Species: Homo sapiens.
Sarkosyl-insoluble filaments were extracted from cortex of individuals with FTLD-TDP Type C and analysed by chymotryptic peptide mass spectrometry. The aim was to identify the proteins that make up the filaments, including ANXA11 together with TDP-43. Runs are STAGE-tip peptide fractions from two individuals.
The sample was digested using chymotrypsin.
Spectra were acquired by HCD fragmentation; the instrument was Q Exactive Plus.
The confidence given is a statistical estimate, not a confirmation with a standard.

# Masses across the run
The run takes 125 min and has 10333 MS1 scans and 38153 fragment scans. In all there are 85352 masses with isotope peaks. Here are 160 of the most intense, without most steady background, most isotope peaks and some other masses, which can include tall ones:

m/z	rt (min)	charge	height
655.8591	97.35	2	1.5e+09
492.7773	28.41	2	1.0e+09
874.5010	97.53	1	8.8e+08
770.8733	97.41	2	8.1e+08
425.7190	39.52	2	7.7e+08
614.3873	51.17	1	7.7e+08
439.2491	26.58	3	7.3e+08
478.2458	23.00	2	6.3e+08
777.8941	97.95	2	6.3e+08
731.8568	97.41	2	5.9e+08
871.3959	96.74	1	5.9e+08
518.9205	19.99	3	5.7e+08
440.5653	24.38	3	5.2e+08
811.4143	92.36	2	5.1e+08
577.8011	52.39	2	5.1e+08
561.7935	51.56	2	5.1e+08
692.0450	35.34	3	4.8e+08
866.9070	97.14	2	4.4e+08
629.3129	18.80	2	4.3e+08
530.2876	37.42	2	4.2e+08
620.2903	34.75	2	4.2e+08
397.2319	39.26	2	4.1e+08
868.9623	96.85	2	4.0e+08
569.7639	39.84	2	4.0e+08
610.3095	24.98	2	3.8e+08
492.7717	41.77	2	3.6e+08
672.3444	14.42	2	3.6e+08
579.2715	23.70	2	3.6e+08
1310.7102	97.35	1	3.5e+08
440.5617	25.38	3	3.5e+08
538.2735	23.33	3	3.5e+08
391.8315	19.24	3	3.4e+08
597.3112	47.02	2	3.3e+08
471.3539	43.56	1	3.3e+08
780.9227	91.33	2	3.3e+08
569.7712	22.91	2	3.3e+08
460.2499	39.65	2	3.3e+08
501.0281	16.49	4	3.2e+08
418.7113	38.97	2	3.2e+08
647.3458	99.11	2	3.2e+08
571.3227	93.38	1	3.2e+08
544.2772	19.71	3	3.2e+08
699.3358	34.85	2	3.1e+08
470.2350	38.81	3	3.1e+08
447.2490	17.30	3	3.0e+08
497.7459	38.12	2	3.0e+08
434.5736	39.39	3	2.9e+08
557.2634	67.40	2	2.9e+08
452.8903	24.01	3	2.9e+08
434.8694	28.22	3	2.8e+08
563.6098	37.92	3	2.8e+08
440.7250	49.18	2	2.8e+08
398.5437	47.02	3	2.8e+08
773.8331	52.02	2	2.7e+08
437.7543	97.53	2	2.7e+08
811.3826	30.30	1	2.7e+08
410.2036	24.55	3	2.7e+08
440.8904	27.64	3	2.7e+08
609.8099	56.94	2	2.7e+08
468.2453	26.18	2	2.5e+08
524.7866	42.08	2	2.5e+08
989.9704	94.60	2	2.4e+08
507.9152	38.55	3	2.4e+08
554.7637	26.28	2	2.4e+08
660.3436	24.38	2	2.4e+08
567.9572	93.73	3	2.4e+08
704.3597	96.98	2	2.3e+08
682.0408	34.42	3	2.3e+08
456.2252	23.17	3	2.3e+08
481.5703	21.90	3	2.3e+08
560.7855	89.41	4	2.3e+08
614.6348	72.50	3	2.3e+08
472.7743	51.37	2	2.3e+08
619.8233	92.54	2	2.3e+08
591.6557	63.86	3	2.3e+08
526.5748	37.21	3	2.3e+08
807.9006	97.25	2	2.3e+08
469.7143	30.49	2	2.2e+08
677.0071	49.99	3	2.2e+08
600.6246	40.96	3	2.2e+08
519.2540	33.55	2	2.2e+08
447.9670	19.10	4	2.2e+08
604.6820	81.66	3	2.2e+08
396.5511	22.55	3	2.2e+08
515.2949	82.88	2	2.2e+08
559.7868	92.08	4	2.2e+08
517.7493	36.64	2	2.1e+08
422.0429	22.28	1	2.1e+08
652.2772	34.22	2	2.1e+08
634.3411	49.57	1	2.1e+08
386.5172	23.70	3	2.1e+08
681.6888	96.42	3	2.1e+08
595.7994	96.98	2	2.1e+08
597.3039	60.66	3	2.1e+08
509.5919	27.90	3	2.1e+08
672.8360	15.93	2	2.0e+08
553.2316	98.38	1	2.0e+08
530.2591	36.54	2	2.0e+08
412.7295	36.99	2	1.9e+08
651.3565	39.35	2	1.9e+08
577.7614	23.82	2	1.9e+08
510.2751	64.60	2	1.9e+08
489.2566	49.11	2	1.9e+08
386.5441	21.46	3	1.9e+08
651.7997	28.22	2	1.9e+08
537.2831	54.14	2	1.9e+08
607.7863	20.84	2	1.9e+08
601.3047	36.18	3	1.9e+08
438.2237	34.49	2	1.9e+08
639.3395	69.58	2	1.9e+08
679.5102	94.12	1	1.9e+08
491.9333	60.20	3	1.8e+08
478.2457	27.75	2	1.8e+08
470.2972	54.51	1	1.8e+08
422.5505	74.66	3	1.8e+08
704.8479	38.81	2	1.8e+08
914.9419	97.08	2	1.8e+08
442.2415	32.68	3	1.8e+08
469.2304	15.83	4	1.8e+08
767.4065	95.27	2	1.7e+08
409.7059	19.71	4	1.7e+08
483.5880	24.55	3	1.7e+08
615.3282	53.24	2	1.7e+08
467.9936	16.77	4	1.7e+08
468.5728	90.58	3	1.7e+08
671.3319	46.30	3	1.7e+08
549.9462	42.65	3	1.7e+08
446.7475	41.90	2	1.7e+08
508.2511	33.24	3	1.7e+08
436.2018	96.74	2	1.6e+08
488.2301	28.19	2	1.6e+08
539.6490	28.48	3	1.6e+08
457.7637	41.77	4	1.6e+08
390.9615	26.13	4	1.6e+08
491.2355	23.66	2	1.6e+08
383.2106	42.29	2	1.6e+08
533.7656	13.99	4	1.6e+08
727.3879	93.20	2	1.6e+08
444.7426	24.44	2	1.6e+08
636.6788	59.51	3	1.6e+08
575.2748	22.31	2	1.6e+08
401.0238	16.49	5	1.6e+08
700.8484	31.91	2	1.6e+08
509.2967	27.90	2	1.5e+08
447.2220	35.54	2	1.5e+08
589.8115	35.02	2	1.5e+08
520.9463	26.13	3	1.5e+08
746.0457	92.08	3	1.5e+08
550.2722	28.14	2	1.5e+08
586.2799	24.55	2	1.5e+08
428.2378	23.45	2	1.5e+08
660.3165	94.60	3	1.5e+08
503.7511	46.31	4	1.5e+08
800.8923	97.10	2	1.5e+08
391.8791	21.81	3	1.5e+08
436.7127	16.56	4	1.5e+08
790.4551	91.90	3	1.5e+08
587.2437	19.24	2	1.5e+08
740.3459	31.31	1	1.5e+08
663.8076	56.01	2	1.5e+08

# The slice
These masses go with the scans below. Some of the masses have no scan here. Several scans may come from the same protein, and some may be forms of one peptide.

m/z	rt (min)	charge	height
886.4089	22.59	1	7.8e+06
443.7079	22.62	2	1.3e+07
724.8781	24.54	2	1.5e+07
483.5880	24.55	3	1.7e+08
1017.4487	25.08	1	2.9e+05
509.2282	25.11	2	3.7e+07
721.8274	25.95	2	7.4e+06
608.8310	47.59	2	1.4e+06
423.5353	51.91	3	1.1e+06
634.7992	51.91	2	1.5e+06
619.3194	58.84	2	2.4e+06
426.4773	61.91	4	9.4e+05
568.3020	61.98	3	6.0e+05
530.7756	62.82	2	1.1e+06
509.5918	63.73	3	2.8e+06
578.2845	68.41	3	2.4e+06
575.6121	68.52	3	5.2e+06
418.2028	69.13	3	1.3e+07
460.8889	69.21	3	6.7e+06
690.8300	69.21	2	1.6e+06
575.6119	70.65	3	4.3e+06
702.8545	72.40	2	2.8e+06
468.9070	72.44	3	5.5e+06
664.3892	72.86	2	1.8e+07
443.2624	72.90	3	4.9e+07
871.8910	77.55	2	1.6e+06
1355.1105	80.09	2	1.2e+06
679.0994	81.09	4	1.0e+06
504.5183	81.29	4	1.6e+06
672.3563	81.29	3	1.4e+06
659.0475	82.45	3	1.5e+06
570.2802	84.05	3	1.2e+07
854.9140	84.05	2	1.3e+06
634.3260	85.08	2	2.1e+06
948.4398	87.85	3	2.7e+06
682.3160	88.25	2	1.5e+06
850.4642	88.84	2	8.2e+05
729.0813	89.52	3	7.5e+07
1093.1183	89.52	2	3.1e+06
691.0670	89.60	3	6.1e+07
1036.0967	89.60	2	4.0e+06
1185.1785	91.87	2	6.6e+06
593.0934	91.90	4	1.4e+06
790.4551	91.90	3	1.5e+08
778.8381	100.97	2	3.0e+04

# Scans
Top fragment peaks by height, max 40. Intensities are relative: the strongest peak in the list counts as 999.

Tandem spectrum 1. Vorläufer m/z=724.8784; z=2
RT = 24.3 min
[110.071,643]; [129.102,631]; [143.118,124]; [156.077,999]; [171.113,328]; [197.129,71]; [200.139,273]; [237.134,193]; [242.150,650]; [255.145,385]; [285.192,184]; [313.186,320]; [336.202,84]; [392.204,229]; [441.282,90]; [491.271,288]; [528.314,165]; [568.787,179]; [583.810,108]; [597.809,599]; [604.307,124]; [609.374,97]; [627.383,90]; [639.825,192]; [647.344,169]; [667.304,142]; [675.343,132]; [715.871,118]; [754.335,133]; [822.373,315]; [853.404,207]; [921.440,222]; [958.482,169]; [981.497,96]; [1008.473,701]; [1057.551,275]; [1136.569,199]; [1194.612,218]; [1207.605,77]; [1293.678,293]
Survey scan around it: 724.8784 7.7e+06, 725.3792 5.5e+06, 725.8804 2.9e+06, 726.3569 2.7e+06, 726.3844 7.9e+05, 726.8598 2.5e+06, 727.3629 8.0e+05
Sequence: VAAAKSVSEDVHVH [0.99]
From: Acyl-coenzyme A thioesterase 8 (ACOT8, O14734)
Peak labels: immonium H (110.071); a2 (143.118); y1 (156.077); b2 (171.113); int AK (200.139); y2-H2O (237.134); b3 (242.150); y2 (255.145); a4 (285.192); b4 (313.186); int VHV (336.202); y3 (392.204); b5 (441.282); y4 (491.271); b6 (528.314); y10++ (568.787); b12++ (597.809); y11++ (604.307); b7-H2O (609.374); b7 (627.383); y12++ (639.825); b13++ (647.344); y13++ (675.343); precursor-H2O++ (715.871); y7 (822.373); y8 (921.440); b10 (958.482); y9 (1008.473); b11 (1057.551); y10 (1136.569); b12 (1194.612); y11 (1207.605); b13 (1293.678)

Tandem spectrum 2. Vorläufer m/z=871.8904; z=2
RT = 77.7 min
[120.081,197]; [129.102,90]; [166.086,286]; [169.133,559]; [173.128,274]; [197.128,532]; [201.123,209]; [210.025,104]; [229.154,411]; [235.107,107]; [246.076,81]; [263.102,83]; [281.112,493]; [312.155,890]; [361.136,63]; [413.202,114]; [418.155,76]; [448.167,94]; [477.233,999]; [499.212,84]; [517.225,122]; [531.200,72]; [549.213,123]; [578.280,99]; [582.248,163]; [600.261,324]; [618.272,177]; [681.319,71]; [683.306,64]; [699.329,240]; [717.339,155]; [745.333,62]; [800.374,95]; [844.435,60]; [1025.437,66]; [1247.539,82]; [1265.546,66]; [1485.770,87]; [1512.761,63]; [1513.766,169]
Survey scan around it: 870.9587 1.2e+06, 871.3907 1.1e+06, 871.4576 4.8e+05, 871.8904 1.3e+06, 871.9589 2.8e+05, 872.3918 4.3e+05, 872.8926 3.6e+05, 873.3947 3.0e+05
Sequence: not identified

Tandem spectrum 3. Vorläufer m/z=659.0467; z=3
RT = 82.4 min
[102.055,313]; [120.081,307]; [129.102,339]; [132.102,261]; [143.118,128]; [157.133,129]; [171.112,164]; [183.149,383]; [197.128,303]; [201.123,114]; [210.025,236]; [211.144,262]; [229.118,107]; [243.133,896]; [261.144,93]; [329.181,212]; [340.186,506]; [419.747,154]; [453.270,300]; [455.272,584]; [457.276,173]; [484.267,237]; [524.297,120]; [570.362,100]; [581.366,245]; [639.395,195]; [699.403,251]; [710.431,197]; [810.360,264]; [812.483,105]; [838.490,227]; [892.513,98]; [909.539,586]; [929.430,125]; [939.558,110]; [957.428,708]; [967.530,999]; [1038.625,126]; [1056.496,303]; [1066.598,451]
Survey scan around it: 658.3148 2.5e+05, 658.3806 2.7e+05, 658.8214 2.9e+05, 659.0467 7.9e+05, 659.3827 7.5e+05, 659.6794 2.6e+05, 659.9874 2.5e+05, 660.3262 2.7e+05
Sequence: ALNRIAAQEVPIEIKPVN [0.99]
From: Acyl-coenzyme A thioesterase 8 (ACOT8, O14734)
Peak labels: immonium E (102.055); a2 (157.133); int PI-CO (183.149); int VP (197.128); int EV-CO (201.123); int PI (211.144); int EV (229.118); int IE (243.133); y3 (329.181); int PIE (340.186); b8++ (419.747); int PIEI (453.270); b4 (455.272); y4 (457.276); b9++ (484.267); y5 (570.362); int PIEIK (581.366); b6 (639.395); y6 (699.403); b7 (710.431); y7 (812.483); b8 (838.490); y8-NH3 (892.513); y8 (909.539); b9 (967.530); b10 (1066.598)

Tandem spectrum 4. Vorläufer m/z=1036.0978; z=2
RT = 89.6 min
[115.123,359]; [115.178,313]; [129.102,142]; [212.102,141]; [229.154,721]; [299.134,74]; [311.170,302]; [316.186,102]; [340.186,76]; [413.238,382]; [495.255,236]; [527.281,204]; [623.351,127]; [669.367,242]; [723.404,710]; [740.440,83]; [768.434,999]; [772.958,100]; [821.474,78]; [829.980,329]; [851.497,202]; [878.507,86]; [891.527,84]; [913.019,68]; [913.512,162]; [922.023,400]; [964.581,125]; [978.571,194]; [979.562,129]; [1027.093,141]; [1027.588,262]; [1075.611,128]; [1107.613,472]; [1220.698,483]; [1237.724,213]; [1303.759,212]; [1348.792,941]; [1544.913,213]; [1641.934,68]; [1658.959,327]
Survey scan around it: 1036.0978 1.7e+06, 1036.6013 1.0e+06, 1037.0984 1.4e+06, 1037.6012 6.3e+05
Sequence: RIAAQEVPIEIKPVNPSPL [0.99]
From: Acyl-coenzyme A thioesterase 8 (ACOT8, O14734)
Peak labels: int NP (212.102); y2 (229.154); int NPS (299.134); int PVN (311.170); y3 (316.186); int PIE (340.186); y4 (413.238); int PVNPS (495.255); y5 (527.281); b6 (669.367); y7 (723.404); a7 (740.440); b7 (768.434); b14++ (772.958); b15-NH3++ (821.474); b15++ (829.980); y8 (851.497); b16++ (878.507); b17-H2O++ (913.019); b17-NH3++ (913.512); b17++ (922.023); y9 (964.581); b9 (978.571); precursor-H2O++ (1027.093); precursor-NH3++ (1027.588); y10-H2O (1075.611); b10 (1107.613); b11 (1220.698); y12 (1303.759); b12 (1348.792); b14 (1544.913); b15-NH3 (1641.934); b15 (1658.959)

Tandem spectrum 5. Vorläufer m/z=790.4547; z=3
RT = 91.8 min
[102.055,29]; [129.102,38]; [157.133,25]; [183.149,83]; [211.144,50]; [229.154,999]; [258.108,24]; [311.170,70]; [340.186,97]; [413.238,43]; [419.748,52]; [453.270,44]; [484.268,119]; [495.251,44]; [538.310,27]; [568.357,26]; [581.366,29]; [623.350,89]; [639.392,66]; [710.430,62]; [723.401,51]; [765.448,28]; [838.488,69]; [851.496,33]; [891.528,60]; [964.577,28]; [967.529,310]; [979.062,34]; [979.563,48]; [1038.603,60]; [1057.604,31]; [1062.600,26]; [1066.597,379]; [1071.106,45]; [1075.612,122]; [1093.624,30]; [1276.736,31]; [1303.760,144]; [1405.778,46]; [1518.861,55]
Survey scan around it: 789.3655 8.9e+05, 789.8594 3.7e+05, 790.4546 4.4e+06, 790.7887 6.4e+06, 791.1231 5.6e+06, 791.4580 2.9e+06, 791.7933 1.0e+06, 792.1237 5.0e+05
Relative to scan 4, this peptide measures about 298.16 Da heavier. Shared peaks include scan 4's y2, y4, y7, y8, y9 and y12. Shifted by that mass: that scan's b6 to 967.529 (b9 here), b7 to 1066.597 (b10 here), b9 to 1276.736 (b12 here), b10 to 1405.778 (b13 here), b11 to 1518.861 (b14 here).
Sequence: ALNRIAAQEVPIEIKPVNPSPL [0.99]
From: Acyl-coenzyme A thioesterase 8 (ACOT8, O14734)
Peak labels: immonium E (102.055); a2 (157.133); y2-H2O (211.144); y2 (229.154); int QE (258.108); int PVN (311.170); int PIE (340.186); y4 (413.238); b8++ (419.748); int PIEI (453.270); b9++ (484.268); int PVNPS (495.251); y10-H2O++ (538.310); b5 (568.357); int PIEIK (581.366); b6 (639.392); b7 (710.430); y7 (723.401); b8 (838.488); y8 (851.496); y9 (964.577); b9 (967.529); b18++ (979.062); b18++ isotope (979.563); a10 (1038.603); b20-NH3++ (1062.600); b10 (1066.597); b20++ (1071.106); y10-H2O (1075.612); y10 (1093.624); b12 (1276.736); y12 (1303.760); b13 (1405.778); b14 (1518.861)

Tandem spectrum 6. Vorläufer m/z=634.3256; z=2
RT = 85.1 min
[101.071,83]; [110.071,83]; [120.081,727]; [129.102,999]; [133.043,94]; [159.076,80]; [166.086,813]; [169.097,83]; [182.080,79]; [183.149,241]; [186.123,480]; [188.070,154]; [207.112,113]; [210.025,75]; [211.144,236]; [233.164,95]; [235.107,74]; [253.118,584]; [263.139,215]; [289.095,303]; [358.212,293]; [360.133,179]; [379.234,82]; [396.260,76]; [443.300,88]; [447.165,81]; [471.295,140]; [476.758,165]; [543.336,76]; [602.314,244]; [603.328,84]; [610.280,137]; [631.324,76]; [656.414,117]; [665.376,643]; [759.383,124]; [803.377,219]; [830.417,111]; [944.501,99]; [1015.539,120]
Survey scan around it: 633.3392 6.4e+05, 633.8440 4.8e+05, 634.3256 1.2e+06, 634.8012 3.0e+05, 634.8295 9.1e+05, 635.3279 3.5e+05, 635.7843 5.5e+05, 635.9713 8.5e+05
Sequence: GKPIFIC(cam)QASF [0.99]
From: Acyl-coenzyme A thioesterase 8 (ACOT8, O14734)
Peak labels: immonium Q (101.071); immonium F (120.081); immonium C(cam) (133.043); y1 (166.086); b2-NH3 (169.097); b2 (186.123); y2-H2O (235.107); y2 (253.118); int PIF (358.212); int C(cam)QA (360.133); b4-NH3 (379.234); b4 (396.260); int C(cam)QAS (447.165); int PIFI (471.295); int PIFIC(cam) (631.324); b6 (656.414); int PIFIC(cam)Q (759.383); b8 (944.501); b9 (1015.539)

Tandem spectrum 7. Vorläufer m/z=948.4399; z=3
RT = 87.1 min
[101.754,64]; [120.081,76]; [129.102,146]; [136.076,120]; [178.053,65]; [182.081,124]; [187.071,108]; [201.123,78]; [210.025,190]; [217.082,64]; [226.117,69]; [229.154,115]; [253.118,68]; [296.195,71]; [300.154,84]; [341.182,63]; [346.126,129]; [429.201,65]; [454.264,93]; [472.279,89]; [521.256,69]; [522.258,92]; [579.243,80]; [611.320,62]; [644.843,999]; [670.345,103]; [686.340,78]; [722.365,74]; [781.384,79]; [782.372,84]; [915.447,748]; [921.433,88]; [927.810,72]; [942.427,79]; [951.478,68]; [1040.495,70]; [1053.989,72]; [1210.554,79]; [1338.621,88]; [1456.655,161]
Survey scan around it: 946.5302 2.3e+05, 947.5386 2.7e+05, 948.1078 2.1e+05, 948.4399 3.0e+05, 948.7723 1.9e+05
Sequence: not identified

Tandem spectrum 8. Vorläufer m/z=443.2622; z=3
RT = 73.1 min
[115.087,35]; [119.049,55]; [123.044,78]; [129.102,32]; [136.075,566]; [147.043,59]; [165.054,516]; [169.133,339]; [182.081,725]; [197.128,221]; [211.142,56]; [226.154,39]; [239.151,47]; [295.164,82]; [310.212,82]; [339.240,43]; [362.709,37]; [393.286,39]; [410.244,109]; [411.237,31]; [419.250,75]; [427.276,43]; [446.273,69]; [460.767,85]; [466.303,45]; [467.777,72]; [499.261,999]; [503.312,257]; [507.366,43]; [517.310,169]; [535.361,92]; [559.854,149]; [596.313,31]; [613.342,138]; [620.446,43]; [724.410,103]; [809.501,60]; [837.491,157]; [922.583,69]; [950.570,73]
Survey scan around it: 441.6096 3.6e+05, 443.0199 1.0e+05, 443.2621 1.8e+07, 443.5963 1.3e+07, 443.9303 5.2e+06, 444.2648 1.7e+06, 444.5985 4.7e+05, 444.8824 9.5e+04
Sequence: VRAGDPKLPVLY [0.99]
From: Acyl-coenzyme A thioesterase 8 (ACOT8, O14734)
Peak labels: immonium Y (136.075); int PV-CO (169.133); y1 (182.081); int PV (197.128); int LP (211.142); int PK (226.154); b2-NH3 (239.151); y2 (295.164); int LPV (310.212); int PKL (339.240); b7++ (362.709); b8-H2O++ (410.244); b8++ (419.250); b9++ (467.777); b5 (499.261); b10++ (517.310); int PKLPV (535.361); b6 (596.313); b7 (724.410); a8 (809.501); b8 (837.491)

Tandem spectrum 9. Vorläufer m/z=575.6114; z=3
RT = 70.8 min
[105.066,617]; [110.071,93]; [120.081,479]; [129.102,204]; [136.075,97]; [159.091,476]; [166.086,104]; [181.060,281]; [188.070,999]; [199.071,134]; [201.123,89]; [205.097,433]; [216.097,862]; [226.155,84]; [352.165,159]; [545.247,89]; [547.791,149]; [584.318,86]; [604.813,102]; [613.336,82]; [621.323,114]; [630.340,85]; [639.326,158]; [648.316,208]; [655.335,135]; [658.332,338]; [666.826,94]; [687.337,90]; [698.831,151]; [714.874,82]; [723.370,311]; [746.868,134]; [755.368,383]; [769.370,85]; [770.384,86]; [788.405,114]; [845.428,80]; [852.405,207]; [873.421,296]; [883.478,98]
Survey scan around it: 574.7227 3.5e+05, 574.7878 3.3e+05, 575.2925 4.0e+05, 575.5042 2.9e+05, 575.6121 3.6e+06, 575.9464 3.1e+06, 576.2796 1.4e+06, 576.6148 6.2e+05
Sequence: SQLQRMEPKQM(ox)FW [0.99]
From: Acyl-coenzyme A thioesterase 8 (ACOT8, O14734)
Peak labels: immonium F (120.081); immonium W (159.091); b2-NH3 (199.071); y1 (205.097); b2 (216.097); int PK (226.155); y2 (352.165); int QRME (545.247); b10-H2O++ (604.813); b5 (613.336); int PKQM(ox)F (648.316); y10-CH4SO++ (666.826); b11++ (687.337); y10++ (698.831); y6-CH4SO (788.405); a7 (845.428); y6 (852.405); b7 (873.421)

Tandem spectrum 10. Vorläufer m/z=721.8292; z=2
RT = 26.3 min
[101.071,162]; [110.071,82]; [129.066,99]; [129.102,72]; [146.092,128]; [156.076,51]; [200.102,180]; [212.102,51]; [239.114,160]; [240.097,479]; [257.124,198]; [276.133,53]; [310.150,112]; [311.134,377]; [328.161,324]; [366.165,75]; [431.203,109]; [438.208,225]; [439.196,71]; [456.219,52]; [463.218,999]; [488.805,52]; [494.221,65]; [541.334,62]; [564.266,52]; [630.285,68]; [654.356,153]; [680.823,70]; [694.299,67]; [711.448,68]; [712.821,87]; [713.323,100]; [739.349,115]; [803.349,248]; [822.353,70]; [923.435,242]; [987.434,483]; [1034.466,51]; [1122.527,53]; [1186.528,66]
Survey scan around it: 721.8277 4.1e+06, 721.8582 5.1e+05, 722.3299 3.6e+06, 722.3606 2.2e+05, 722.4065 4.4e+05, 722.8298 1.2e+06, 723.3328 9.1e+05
Sequence: QQAQPSPM(ox)QHQF [0.90]
From: Acyl-coenzyme A thioesterase 8 (ACOT8, O14734)
Peak labels: a1 (101.071); immonium H (110.071); int QA (200.102); b2-H2O (239.114); b2-NH3 (240.097); b2 (257.124); y2-H2O (276.133); b3-H2O (310.150); b3-NH3 (311.134); b3 (328.161); y3 (431.203); b4-H2O (438.208); b4-NH3 (439.196); b4 (456.219); y8++ (494.221); b11-H2O++ (630.285); int PSPM(ox)QH (694.299); precursor-H2O++ (712.821); precursor-H2O++ isotope (713.323); y6-CH4SO (739.349); y6 (803.349); y8-CH4SO (923.435); y8 (987.434); y10-CH4SO (1122.527); y10 (1186.528)

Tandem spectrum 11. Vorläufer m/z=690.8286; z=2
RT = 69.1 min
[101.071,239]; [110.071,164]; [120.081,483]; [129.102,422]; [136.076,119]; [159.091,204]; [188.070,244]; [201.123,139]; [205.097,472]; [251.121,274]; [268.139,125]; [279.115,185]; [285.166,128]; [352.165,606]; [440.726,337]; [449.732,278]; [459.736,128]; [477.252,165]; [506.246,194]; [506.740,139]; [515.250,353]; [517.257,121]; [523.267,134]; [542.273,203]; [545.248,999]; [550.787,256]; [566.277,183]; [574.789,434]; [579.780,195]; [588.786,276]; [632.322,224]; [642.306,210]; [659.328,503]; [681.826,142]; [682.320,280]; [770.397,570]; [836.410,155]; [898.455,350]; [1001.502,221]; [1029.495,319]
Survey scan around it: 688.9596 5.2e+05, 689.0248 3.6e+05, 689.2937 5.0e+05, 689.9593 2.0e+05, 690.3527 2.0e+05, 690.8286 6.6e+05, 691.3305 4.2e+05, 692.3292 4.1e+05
Compared with scan 9, the neutral mass is about 344.17 Da lighter. Recurring here: that scan's y1 and y2. Moved by the same mass, divided by the ion's charge: scan 9's b11++ to 515.250 (b8++ here).
Sequence: QRMEPKQMFW [0.99]
From: Acyl-coenzyme A thioesterase 8 (ACOT8, O14734)
Peak labels: a1 (101.071); immonium F (120.081); immonium W (159.091); y1 (205.097); int MF-CO (251.121); b2-NH3 (268.139); int MF (279.115); b2 (285.166); y2 (352.165); b7-H2O++ (440.726); b7++ (449.732); b8-H2O++ (506.246); b8-NH3++ (506.740); b8++ (515.250); a4 (517.257); b4 (545.248); b9-H2O++ (579.780); b9++ (588.786); int PKQMF (632.322); b5 (642.306); precursor-H2O++ (681.826); precursor-NH3++ (682.320); b6 (770.397); y6 (836.410); b7 (898.455); a8 (1001.502); b8 (1029.495)

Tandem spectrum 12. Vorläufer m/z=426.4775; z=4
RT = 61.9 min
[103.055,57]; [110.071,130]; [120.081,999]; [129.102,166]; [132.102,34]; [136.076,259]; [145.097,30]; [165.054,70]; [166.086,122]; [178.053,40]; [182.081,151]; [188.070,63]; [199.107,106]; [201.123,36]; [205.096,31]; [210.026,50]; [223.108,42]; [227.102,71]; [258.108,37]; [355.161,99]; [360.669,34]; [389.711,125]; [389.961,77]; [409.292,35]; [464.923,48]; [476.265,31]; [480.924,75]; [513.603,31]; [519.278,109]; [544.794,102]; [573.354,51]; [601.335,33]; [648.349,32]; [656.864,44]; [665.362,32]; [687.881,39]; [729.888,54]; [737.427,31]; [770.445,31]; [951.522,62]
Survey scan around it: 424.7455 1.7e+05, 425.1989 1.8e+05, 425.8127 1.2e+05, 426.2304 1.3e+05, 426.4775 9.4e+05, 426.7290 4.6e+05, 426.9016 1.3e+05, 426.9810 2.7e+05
Sequence: FPEQIHDVVRATKY [0.99]
From: Neutral cholesterol ester hydrolase 1 (NCEH1, Q6PIU2)
Peak labels: immonium H (110.071); immonium F (120.081); immonium Y (136.076); y1 (182.081); int PE-CO (199.107); int PE (227.102); int EQ (258.108); int PEQ (355.161); y13++++ (389.711); y13++++ isotope (389.961); y8++ (476.265); y13+++ (519.278); y9++ (544.794); y10++ (601.335); y11++ (665.362); y12++ (729.888); y6 (737.427); y8 (951.522)

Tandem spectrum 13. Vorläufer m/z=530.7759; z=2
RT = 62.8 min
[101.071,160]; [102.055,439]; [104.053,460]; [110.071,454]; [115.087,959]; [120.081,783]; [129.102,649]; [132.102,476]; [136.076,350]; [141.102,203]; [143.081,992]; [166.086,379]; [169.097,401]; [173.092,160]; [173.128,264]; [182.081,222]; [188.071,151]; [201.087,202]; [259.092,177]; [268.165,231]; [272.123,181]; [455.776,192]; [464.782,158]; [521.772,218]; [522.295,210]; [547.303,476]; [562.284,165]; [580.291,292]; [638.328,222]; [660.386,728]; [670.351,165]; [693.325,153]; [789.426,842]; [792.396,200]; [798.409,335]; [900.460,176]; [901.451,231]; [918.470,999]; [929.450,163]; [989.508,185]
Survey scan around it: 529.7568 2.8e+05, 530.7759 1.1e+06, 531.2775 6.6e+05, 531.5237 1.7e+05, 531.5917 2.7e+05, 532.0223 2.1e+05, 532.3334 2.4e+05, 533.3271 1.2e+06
Sequence: AAEEIRQML [0.99]
From: ATPase WRNIP1 (WRNIP1, Q96S55)
Peak labels: immonium Q (101.071); immonium E (102.055); immonium M (104.053); a2 (115.087); y1 (132.102); b2 (143.081); int AE-CO (173.092); int AE (201.087); int EE (259.092); b3 (272.123); precursor-H2O++ (521.772); y4 (547.303); y5 (660.386); b6 (670.351); y6 (789.426); b7 (798.409); y7-H2O (900.460); y7-NH3 (901.451); y7 (918.470); b8 (929.450); y8 (989.508)

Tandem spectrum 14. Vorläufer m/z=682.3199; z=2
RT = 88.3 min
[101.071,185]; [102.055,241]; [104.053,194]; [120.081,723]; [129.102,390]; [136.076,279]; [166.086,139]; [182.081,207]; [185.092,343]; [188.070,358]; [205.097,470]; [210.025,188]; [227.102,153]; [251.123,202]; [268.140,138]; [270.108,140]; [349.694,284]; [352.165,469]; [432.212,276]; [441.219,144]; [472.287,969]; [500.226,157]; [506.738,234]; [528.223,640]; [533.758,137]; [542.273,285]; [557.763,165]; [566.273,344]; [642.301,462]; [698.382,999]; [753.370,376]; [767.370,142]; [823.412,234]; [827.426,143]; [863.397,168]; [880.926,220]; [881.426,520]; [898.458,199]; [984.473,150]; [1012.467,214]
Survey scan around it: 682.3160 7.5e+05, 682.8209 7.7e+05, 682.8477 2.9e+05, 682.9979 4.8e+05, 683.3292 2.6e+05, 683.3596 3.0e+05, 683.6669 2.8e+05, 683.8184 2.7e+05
Relative to scan 11, the neutral mass is about 17.02 Da lighter. Shared peaks include scan 11's y1 and y2. Shifted by that mass, divided by the ion's charge: that scan's b4 to 528.223, b6 to 753.370, b7 to 881.426, b7++ to 441.219, b8 to 1012.467.
Sequence: (pyro)-QRMEPKQMFW [0.99]
From: Acyl-coenzyme A thioesterase 8 (ACOT8, O14734)
Peak labels: immonium Q (101.071); immonium E (102.055); immonium M (104.053); immonium F (120.081); y1 (205.097); b2 (268.140); y2 (352.165); b7-H2O++ (432.212); b7++ (441.219); a4 (500.226); b8++ (506.738); b4 (528.223); b6 (753.370); b7 (881.426); a8 (984.473); b8 (1012.467)

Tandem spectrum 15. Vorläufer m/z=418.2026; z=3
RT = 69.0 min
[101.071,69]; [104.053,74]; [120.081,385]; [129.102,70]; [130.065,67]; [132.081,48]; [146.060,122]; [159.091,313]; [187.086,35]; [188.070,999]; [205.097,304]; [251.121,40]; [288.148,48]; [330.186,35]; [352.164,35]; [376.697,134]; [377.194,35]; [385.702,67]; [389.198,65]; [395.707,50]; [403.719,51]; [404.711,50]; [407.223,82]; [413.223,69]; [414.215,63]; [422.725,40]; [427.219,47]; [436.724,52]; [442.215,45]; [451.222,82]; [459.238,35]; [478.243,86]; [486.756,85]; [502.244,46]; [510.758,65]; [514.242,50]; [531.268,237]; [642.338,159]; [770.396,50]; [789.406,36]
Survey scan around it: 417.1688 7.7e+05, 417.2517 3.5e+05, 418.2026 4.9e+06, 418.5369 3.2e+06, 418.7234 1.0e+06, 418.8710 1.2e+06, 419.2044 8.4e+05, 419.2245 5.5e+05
Relative to scan 11, this peptide measures about 128.06 Da lighter. The peaks in common include that scan's y1 and y2. Moved by the same mass, divided by the ion's charge: that scan's b5 to 514.242 (b4 here), b6 to 642.338 (b5 here), b7 to 770.396 (b6 here), b7++ to 385.702 (b6++ here), b8++ to 451.222 (b7++ here).
Sequence: RMEPKQMFW [0.99]
From: Acyl-coenzyme A thioesterase 8 (ACOT8, O14734)
Peak labels: immonium Q (101.071); immonium M (104.053); immonium F (120.081); immonium W (159.091); y1-H2O (187.086); y1 (205.097); b2 (288.148); y2 (352.164); b6-H2O++ (376.697); b6++ (385.702); a3 (389.198); b7-H2O++ (442.215); b7++ (451.222); b4 (514.242); b5 (642.338); b6 (770.396)

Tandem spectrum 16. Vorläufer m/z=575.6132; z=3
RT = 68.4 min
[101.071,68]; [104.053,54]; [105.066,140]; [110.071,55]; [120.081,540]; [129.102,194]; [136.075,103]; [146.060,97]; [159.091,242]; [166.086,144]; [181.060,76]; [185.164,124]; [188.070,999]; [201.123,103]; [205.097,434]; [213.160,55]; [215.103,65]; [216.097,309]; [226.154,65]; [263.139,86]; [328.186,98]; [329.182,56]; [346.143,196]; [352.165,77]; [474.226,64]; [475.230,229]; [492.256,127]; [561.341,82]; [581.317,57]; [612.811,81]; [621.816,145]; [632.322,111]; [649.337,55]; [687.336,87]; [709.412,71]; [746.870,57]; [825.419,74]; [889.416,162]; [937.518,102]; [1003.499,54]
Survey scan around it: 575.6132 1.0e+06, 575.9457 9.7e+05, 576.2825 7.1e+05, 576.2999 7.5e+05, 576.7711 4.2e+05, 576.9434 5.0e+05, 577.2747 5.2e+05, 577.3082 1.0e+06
Same precursor as scan 9, but 2 min earlier. A modification may sit on another residue here, which would move the fragments between the two sites. Recurring here: that scan's b2, b11++, y1 and y2.
Sequence: SQLQRM(ox)EPKQMFW [0.99]
From: Acyl-coenzyme A thioesterase 8 (ACOT8, O14734)
Peak labels: immonium Q (101.071); immonium M (104.053); immonium F (120.081); immonium W (159.091); y1 (205.097); b2 (216.097); b3 (329.182); y2 (352.165); y7-H2O++ (474.226); b10-H2O++ (612.811); b10++ (621.816); int PKQMF (632.322); b11++ (687.336); b7-CH4SO (825.419); b7 (889.416)

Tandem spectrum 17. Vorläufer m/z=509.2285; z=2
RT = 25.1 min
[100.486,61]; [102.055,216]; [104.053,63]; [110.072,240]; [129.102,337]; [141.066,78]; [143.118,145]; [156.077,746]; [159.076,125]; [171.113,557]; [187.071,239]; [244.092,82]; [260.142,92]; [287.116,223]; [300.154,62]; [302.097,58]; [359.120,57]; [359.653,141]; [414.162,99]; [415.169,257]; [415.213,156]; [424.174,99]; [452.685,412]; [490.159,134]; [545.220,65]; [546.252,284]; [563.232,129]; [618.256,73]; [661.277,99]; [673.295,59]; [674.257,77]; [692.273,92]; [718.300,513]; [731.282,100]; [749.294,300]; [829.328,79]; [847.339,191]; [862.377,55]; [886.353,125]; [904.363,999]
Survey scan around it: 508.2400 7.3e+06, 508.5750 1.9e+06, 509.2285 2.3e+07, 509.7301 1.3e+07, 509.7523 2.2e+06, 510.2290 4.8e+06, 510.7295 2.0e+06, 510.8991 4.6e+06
Sequence: IGEGDMKMH [0.99]
From: Acyl-coenzyme A thioesterase 8 (ACOT8, O14734)
Peak labels: immonium E (102.055); immonium M (104.053); immonium H (110.072); a2 (143.118); y1 (156.077); int GE-CO (159.076); b2 (171.113); int GE (187.071); int GEG (244.092); int MK (260.142); y2 (287.116); b3 (300.154); int EGD (302.097); int GEGD (359.120); y6++ (359.653); y7-H2O++ (415.169); y3 (415.213); y7++ (424.174); y8++ (452.685); y4 (546.252); y5 (661.277); y6 (718.300); y7-H2O (829.328); y7 (847.339); b8 (862.377); y8-H2O (886.353); y8 (904.363)

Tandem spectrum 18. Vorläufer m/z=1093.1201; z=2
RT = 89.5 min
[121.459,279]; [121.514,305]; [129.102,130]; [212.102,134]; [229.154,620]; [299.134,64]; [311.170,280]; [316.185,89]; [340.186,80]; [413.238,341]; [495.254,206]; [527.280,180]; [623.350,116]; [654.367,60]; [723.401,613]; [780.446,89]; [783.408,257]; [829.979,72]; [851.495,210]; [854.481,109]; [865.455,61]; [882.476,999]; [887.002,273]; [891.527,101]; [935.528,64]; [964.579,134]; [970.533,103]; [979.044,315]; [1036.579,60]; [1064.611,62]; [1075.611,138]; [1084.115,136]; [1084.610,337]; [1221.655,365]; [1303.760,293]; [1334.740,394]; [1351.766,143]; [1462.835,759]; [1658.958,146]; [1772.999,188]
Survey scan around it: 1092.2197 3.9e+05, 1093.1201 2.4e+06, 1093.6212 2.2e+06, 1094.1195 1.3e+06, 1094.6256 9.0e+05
Relative to scan 4, this peptide measures about 114.04 Da heavier. The peaks in common include that scan's y2, y3, y4, y5, y7, y8, y9 and y12. Shifted by that mass: that scan's b6 to 783.408 (b7 here), b7 to 882.476 (b8 here), b10 to 1221.655 (b11 here), b11 to 1334.740 (b12 here), b12 to 1462.835 (b13 here).
Sequence: NRIAAQEVPIEIKPVNPSPL [0.99]
From: Acyl-coenzyme A thioesterase 8 (ACOT8, O14734)
Peak labels: int NP (212.102); y2 (229.154); int NPS (299.134); int PVN (311.170); y3 (316.185); int PIE (340.186); y4 (413.238); int PVNPS (495.254); y5 (527.280); b6 (654.367); y7 (723.401); b14++ (780.446); b7 (783.408); b15++ (829.979); y8 (851.495); a8 (854.481); b8-NH3 (865.455); b8 (882.476); b16++ (887.002); b17++ (935.528); y9 (964.579); b18-NH3++ (970.533); b18++ (979.044); precursor-H2O++ (1084.115); precursor-NH3++ (1084.610); b11 (1221.655); y12 (1303.760); b12 (1334.740); b13 (1462.835); b15 (1658.958); b16 (1772.999)

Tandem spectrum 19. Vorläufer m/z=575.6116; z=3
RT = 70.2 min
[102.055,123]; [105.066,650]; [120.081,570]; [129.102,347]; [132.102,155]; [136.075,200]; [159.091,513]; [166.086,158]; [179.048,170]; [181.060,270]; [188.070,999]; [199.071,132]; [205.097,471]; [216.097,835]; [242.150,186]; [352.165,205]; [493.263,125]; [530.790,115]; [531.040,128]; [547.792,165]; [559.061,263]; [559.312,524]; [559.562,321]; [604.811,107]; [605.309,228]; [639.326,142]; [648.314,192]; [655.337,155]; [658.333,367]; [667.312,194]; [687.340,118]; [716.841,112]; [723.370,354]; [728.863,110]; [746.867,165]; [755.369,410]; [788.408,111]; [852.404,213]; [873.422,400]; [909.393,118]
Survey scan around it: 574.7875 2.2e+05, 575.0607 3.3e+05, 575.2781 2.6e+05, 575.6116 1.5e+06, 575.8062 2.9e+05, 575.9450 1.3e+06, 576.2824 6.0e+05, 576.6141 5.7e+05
The same precursor as scan 9. The peaks in common include scan 9's b2, b7, b11++, y1, y2 and y6.
Sequence: SQLQRMEPKQM(ox)FW [0.90]
From: Acyl-coenzyme A thioesterase 8 (ACOT8, O14734)
Peak labels: immonium E (102.055); immonium F (120.081); immonium W (159.091); b2-NH3 (199.071); y1 (205.097); b2 (216.097); y2 (352.165); b10-H2O++ (604.811); b10-NH3++ (605.309); int PKQM(ox)F (648.314); b11++ (687.340); y6-CH4SO (788.408); y6 (852.404); b7 (873.422)

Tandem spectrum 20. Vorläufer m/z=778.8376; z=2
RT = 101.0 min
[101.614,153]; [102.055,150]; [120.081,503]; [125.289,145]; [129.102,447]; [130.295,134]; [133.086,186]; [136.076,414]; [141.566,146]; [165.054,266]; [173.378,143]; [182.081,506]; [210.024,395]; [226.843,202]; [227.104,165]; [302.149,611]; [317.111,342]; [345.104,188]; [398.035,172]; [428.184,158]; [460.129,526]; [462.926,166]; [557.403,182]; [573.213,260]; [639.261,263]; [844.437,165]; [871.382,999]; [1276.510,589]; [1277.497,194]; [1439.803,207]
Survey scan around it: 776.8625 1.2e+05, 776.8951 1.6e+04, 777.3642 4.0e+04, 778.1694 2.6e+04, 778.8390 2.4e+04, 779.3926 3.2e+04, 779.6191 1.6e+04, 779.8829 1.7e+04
Sequence: none found

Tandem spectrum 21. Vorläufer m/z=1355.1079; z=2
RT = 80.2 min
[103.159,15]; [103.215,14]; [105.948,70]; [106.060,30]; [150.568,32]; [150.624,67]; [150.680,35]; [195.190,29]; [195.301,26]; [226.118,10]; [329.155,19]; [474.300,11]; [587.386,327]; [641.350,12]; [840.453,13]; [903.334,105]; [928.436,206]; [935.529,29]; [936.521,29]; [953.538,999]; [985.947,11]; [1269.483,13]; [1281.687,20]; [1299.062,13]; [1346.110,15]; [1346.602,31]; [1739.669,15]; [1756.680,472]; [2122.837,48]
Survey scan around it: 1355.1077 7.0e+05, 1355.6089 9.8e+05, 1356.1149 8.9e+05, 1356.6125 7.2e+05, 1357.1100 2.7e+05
Sequence: (ac)-SSPQAPEDGQGC(cam)GDRGDPPGDLRSVL [0.60]; else something unlisted [0.40]
From: Acyl-coenzyme A thioesterase 8 (ACOT8, O14734), if the peptide is right
Peak labels: int PQ (226.118); int GDR (329.155); y4 (474.300); y5 (587.386); y18++ (928.436); y9-H2O (935.529); y9-NH3 (936.521); y9 (953.538); y19++ (985.947); y12 (1281.687); precursor-H2O++ (1346.110); precursor-NH3++ (1346.602); b17 (1756.680); b21 (2122.837)

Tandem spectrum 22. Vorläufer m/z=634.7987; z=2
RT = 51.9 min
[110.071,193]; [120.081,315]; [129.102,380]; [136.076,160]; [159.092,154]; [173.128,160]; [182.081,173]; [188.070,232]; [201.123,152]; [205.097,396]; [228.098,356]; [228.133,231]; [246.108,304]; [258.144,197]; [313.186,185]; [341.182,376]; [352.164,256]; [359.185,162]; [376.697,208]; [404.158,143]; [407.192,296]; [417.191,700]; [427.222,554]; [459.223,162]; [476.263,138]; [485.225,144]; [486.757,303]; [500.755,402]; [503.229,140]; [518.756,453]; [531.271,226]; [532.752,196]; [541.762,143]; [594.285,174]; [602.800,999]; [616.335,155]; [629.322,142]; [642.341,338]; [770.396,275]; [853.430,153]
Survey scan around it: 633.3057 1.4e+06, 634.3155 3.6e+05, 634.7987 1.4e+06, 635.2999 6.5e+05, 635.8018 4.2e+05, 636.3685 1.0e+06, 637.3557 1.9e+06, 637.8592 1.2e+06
Compared with scan 15, this peptide measures about 16.00 Da heavier. Shared peaks include scan 15's b5, b6, y1 and y2. Shifted by that mass, divided by the ion's charge: that scan's b7++ to 459.223.
Sequence: RMEPKQM(ox)FW [0.99]
From: Acyl-coenzyme A thioesterase 8 (ACOT8, O14734)
Peak labels: immonium F (120.081); immonium W (159.092); y1 (205.097); y2 (352.164); b6-H2O++ (376.697); b3 (417.191); b7++ (459.223); b8++ (532.752); precursor-CH4SO++ (602.800); b5 (642.341); b6 (770.396); b7-CH4SO (853.430)

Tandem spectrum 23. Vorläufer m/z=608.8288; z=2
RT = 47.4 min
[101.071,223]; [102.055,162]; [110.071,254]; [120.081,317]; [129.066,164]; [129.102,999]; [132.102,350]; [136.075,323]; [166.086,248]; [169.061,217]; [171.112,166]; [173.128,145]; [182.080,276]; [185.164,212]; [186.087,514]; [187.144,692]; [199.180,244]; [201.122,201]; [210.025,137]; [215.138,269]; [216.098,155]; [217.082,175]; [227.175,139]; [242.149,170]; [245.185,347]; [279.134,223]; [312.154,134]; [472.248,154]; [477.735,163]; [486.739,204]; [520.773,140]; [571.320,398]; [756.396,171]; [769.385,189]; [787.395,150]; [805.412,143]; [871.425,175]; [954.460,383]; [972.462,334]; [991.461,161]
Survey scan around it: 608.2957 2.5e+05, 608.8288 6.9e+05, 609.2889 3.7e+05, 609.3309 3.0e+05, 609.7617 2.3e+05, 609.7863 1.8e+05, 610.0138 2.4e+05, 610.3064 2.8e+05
Sequence: GQSKAVGQDTLL [0.99]
From: ATPase WRNIP1 (WRNIP1, Q96S55)
Peak labels: immonium Q (101.071); y1 (132.102); b2-NH3 (169.061); b2 (186.087); y2-H2O (227.175); y2 (245.185); b5 (472.248); b10-H2O++ (477.735); b10++ (486.739); b6 (571.320); b8 (756.396); b9 (871.425); b10-H2O (954.460); b10 (972.462)

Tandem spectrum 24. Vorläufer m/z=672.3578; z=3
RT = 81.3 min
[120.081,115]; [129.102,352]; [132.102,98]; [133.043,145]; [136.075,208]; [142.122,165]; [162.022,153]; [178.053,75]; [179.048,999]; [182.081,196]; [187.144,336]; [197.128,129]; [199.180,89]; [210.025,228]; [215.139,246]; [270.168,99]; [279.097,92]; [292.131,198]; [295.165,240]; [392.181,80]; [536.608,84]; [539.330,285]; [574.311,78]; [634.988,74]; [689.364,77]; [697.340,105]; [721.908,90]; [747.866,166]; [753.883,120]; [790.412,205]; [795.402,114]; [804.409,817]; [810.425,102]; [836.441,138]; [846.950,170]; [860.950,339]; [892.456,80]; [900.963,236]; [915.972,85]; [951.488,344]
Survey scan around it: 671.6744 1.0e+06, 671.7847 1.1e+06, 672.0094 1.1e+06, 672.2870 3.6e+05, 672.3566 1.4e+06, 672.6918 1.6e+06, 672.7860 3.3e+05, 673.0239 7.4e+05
Sequence: ITENDVKEGLQRSHILY [0.90]
From: ATPase WRNIP1 (WRNIP1, Q96S55)
Peak labels: immonium Y (136.075); y1 (182.081); a2 (187.144); b2-H2O (197.128); b2 (215.139); y2 (295.165); y12++ (721.908); b14-H2O++ (795.402); b14++ (804.409); y14++ (836.441); b15++ (860.950); y15-NH3++ (892.456); y15++ (900.963); y16++ (951.488)

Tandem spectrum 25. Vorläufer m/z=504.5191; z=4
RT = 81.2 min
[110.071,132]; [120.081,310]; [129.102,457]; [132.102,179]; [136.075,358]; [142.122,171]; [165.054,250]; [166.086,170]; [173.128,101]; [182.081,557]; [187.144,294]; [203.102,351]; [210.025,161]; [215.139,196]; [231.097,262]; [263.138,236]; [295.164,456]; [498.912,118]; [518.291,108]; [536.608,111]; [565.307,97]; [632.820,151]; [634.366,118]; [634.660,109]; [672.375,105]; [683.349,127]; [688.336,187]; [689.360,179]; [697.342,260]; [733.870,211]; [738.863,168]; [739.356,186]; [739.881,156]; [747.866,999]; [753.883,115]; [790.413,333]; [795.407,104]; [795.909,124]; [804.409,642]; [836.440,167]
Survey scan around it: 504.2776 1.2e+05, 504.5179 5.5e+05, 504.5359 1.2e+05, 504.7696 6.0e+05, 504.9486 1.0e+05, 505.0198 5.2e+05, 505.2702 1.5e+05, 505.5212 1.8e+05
The same neutral mass as scan 24, at another charge and at about the same time. Recurring here: that scan's b2, b14++, y1, y2 and y14++.
Sequence: ITENDVKEGLQRSHILY [0.90]
From: ATPase WRNIP1 (WRNIP1, Q96S55)
Peak labels: immonium H (110.071); immonium Y (136.075); y1 (182.081); a2 (187.144); b2 (215.139); y2 (295.164); b14+++ (536.608); y16+++ (634.660); y11++ (672.375); b14-H2O++ (795.407); b14-H2O++ isotope (795.909); b14++ (804.409); y14++ (836.440)

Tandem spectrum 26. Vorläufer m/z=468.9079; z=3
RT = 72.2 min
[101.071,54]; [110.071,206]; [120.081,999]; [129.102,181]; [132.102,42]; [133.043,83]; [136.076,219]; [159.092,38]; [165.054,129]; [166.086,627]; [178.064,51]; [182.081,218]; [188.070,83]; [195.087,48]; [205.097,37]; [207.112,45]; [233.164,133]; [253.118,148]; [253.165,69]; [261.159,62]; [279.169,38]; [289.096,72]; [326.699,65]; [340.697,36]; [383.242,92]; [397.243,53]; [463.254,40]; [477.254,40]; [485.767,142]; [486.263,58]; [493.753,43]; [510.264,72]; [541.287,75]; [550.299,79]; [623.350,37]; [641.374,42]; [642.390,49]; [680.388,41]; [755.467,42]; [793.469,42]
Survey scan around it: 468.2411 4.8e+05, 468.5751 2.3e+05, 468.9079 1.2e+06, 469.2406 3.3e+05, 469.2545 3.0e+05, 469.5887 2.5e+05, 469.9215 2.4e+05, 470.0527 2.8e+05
Relative to scan 6, the neutral mass is about 137.07 Da heavier. Shared peaks include that scan's y1 and y2. Shifted by that mass: scan 6's b6 to 793.469 (b7 here).
Sequence: HGKPIFIC(cam)QASF [0.99]
From: Acyl-coenzyme A thioesterase 8 (ACOT8, O14734)
Peak labels: immonium Q (101.071); immonium H (110.071); immonium F (120.081); immonium C(cam) (133.043); y1 (166.086); b2 (195.087); int IF-CO (233.164); y2 (253.118); int IF (261.159); int C(cam)Q (289.096); b6++ (340.697); b7++ (397.243); b8++ (477.254); b9++ (541.287); b6 (680.388); b7 (793.469)

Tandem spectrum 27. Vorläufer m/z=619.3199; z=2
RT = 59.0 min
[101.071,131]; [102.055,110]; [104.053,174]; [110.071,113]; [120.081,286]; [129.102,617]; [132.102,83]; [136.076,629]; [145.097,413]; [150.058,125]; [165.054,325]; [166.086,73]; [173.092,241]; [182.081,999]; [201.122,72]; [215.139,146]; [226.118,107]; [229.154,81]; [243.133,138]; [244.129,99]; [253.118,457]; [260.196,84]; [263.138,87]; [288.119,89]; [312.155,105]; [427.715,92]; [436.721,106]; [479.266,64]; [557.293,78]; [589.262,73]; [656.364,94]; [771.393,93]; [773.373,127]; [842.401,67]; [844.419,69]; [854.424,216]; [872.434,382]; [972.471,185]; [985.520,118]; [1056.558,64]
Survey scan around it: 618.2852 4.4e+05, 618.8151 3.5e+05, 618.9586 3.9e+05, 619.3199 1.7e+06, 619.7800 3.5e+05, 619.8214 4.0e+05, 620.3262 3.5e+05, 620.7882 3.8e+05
Sequence: IEDKAVDTLAY [0.99]
From: ATPase WRNIP1 (WRNIP1, Q96S55)
Peak labels: immonium E (102.055); immonium Y (136.076); y1 (182.081); a2 (215.139); b2 (243.133); int DK (244.129); y2 (253.118); b8-H2O++ (427.715); b8++ (436.721); b5 (557.293); b6 (656.364); b7 (771.393); b8-H2O (854.424); b8 (872.434); b9 (985.520); b10 (1056.558)

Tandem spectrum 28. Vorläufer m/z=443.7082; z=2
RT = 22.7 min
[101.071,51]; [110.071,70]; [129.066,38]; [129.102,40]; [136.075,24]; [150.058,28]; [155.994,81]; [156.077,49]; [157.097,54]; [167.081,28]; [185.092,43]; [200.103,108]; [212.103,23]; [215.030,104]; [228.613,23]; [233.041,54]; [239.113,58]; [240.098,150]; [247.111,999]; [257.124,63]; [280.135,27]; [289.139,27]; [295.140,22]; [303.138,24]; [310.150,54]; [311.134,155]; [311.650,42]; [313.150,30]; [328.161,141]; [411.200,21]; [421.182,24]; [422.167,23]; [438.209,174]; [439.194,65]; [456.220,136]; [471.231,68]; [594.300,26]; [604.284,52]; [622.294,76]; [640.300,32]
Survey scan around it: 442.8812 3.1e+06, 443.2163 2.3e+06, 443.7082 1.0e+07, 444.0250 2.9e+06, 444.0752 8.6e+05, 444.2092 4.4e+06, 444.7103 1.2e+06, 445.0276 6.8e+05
Against scan 10, this peptide measures about 556.24 Da lighter. Shared peaks include that scan's b2, b3 and b4. Shifted by that mass: scan 10's y6 to 247.111 (y2 here).
Sequence: QQAQPSPM [0.99]
From: Acyl-coenzyme A thioesterase 8 (ACOT8, O14734)
Peak labels: a1 (101.071); y1 (150.058); int PS-CO (157.097); int PS-H2O (167.081); int PS (185.092); int QA (200.103); b2-H2O (239.113); b2-NH3 (240.098); y2 (247.111); b2 (257.124); int QPS-H2O (295.140); b3-H2O (310.150); b3-NH3 (311.134); int QPS (313.150); b3 (328.161); b4-H2O (438.209); b4-NH3 (439.194); b4 (456.220); b6-H2O (622.294); b6 (640.300)

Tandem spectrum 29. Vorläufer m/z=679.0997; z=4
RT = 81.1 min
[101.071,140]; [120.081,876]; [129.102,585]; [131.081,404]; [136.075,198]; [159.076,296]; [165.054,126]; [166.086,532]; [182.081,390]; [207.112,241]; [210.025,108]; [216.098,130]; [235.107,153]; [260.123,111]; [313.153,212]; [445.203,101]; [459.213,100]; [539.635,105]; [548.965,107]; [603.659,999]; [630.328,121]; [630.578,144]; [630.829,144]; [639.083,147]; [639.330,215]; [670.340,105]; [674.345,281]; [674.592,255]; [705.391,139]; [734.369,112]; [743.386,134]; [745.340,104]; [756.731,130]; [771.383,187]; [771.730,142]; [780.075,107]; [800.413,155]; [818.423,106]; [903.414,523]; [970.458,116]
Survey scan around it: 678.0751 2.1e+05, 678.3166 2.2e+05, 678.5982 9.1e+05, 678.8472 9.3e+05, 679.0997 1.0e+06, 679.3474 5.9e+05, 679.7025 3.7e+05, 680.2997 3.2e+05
Sequence: SATNAKTNDVRDVIKQAQNEKSFF selected as M+2 [0.90]
From: ATPase WRNIP1 (WRNIP1, Q96S55)
Peak labels: immonium Q (101.071); immonium F (120.081); a2 (131.081); b2 (159.076); y1 (166.086); int SF-CO (207.112); int TN (216.098); int SF (235.107); b3 (260.123); y2 (313.153); b5 (445.203); y15+++ (603.659); y22++++ (639.083); y22++++ isotope (639.330); b7 (674.345); b14++ (743.386); y20+++ (780.075); b22+++ (800.413); b9 (903.414); y8 (970.458)

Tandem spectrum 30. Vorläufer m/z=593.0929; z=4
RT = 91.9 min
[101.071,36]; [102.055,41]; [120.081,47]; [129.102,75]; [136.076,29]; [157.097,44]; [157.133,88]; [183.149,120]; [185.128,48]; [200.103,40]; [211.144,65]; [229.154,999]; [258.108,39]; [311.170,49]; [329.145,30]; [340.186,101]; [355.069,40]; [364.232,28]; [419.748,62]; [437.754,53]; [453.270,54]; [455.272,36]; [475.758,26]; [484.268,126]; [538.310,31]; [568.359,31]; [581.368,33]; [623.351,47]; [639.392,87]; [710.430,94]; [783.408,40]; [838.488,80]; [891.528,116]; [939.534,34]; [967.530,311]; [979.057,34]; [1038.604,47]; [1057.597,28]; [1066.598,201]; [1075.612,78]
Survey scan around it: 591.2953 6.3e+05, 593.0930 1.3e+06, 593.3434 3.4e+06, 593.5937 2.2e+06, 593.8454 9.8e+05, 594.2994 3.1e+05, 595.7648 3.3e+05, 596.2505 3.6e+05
Same neutral mass as scan 5, in a different charge state and at about the same time. Recurring here: scan 5's b7, b8, b8++, b9, b9++, b10, b18++ and y2.
Sequence: ALNRIAAQEVPIEIKPVNPSPL [0.90]
From: Acyl-coenzyme A thioesterase 8 (ACOT8, O14734)
Peak labels: immonium Q (101.071); immonium E (102.055); a2 (157.133); b2 (185.128); int AQ (200.103); y2-H2O (211.144); y2 (229.154); int QE (258.108); int PVN (311.170); int AQE (329.145); int PIE (340.186); b8++ (419.748); int PIEI (453.270); b4 (455.272); b9-NH3++ (475.758); b9++ (484.268); y10-H2O++ (538.310); b5 (568.359); int PIEIK (581.368); b6 (639.392); b7 (710.430); b8 (838.488); a9 (939.534); b9 (967.530); b18++ (979.057); a10 (1038.604); b10 (1066.598); y10-H2O (1075.612)

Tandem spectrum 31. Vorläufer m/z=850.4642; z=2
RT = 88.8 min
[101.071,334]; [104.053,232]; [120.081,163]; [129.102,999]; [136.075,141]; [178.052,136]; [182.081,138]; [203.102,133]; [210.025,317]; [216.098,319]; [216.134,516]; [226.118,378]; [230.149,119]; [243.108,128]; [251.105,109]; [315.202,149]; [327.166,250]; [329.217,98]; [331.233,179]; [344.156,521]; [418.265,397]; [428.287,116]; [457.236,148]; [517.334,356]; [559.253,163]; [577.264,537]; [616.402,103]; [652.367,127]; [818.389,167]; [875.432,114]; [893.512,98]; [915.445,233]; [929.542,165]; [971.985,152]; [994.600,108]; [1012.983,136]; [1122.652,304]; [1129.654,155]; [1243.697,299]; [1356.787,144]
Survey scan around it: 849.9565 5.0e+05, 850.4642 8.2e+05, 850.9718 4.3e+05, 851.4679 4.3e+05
Sequence: TNQLNSLNQAVVSKLA [0.90]
From: COP9 signalosome complex subunit 2 (COPS2, P61201)
Peak labels: immonium Q (101.071); b2 (216.098); int VSK (315.202); int SKL (329.217); y3 (331.233); b3 (344.156); y4 (418.265); int VSKL (428.287); b4 (457.236); y5 (517.334); y6 (616.402); y9 (929.542); y11 (1129.654); y12 (1243.697); y13 (1356.787)

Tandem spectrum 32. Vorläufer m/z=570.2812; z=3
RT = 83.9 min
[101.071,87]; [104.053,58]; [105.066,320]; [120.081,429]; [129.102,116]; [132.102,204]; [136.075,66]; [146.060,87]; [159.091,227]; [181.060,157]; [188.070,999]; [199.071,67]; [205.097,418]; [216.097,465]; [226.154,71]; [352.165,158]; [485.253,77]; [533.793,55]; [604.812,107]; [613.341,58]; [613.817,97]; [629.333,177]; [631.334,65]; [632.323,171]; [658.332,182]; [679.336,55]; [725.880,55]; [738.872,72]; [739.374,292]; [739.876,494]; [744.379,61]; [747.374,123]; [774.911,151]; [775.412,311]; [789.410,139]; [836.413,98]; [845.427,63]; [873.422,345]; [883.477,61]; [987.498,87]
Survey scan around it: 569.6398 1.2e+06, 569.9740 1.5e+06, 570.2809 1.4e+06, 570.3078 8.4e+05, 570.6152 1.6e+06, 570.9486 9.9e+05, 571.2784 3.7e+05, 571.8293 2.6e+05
Relative to scan 9, the neutral mass is about 15.99 Da lighter. The peaks in common include scan 9's b2, b5, b7, y1 and y2. Moved by the same mass, divided by the ion's charge: scan 9's b11++ to 679.336, y6 to 836.413.
Sequence: SQLQRMEPKQMFW [0.99]
From: Acyl-coenzyme A thioesterase 8 (ACOT8, O14734)
Peak labels: immonium Q (101.071); immonium M (104.053); immonium F (120.081); immonium W (159.091); b2-NH3 (199.071); y1 (205.097); b2 (216.097); int PK (226.154); y2 (352.165); int PKQM (485.253); b10-H2O++ (604.812); b5 (613.341); b10++ (613.817); int PKQMF (632.323); b11++ (679.336); b6 (744.379); y11++ (747.374); y6 (836.413); a7 (845.427); b7 (873.422)

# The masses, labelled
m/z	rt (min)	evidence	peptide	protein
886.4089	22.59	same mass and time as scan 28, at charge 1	QQAQPSPM	ACOT8
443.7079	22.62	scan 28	QQAQPSPM	ACOT8
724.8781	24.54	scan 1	VAAAKSVSEDVHVH	ACOT8
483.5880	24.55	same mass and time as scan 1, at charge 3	VAAAKSVSEDVHVH	ACOT8
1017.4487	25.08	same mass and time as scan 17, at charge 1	IGEGDMKMH	ACOT8
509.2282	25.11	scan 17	IGEGDMKMH	ACOT8
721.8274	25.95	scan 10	QQAQPSPM(ox)QHQF	ACOT8
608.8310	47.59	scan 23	GQSKAVGQDTLL	WRNIP1
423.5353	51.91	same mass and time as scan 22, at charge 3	RMEPKQM(ox)FW	ACOT8
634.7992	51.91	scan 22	RMEPKQM(ox)FW	ACOT8
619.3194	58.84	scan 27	IEDKAVDTLAY	WRNIP1
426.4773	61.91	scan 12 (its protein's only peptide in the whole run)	FPEQIHDVVRATKY	NCEH1 (rests on one peptide)
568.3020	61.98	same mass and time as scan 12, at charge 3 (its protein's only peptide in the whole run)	FPEQIHDVVRATKY	NCEH1 (rests on one peptide)
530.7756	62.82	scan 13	AAEEIRQML	WRNIP1
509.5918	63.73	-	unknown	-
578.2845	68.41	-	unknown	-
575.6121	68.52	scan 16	SQLQRM(ox)EPKQMFW	ACOT8
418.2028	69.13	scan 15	RMEPKQMFW	ACOT8
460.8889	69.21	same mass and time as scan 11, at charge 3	QRMEPKQMFW	ACOT8
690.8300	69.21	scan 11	QRMEPKQMFW	ACOT8
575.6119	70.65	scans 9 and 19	SQLQRMEPKQM(ox)FW	ACOT8
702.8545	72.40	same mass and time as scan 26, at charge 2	HGKPIFIC(cam)QASF	ACOT8
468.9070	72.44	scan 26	HGKPIFIC(cam)QASF	ACOT8
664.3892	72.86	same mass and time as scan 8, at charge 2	VRAGDPKLPVLY	ACOT8
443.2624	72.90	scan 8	VRAGDPKLPVLY	ACOT8
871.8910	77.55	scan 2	unknown	-
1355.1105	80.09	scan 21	(ac)-SSPQAPEDGQGC(cam)GDRGDPPGDLRSVL (uncertain)	ACOT8, if the peptide is right
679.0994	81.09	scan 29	SATNAKTNDVRDVIKQAQNEKSFF selected as M+2	WRNIP1
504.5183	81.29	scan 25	ITENDVKEGLQRSHILY	WRNIP1
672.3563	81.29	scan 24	ITENDVKEGLQRSHILY	WRNIP1
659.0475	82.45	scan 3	ALNRIAAQEVPIEIKPVN	ACOT8
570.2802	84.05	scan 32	SQLQRMEPKQMFW	ACOT8
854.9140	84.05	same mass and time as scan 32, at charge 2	SQLQRMEPKQMFW	ACOT8
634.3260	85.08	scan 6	GKPIFIC(cam)QASF	ACOT8
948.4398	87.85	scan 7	unknown	-
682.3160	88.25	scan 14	(pyro)-QRMEPKQMFW	ACOT8
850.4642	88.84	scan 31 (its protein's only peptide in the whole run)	TNQLNSLNQAVVSKLA	COPS2 (rests on one peptide)
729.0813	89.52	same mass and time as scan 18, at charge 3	NRIAAQEVPIEIKPVNPSPL	ACOT8
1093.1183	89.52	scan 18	NRIAAQEVPIEIKPVNPSPL	ACOT8
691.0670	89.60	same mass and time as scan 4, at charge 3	RIAAQEVPIEIKPVNPSPL	ACOT8
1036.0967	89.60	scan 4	RIAAQEVPIEIKPVNPSPL	ACOT8
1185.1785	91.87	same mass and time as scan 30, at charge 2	ALNRIAAQEVPIEIKPVNPSPL	ACOT8
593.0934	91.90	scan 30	ALNRIAAQEVPIEIKPVNPSPL	ACOT8
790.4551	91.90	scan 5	ALNRIAAQEVPIEIKPVNPSPL	ACOT8
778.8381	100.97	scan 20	unknown	-

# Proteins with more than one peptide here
- Scans 1, 3, 4, 5, 6, 8, 9, 10, 11, 14, 15, 16, 17, 18, 19, 22, 26, 28, 30 and 32: 14 peptides of Acyl-coenzyme A thioesterase 8 (ACOT8, O14734). These scans cover residues 65-78, 85-96, 117-140, 174-208 and 215-223 of its 319 residues. Scan 21 may belong here too.
- Scans 13, 23, 24, 25, 27 and 29: 5 peptides of ATPase WRNIP1 (WRNIP1, Q96S55). These scans cover residues 214-222, 241-252, 296-319, 424-434 and 476-492 of its 665 residues.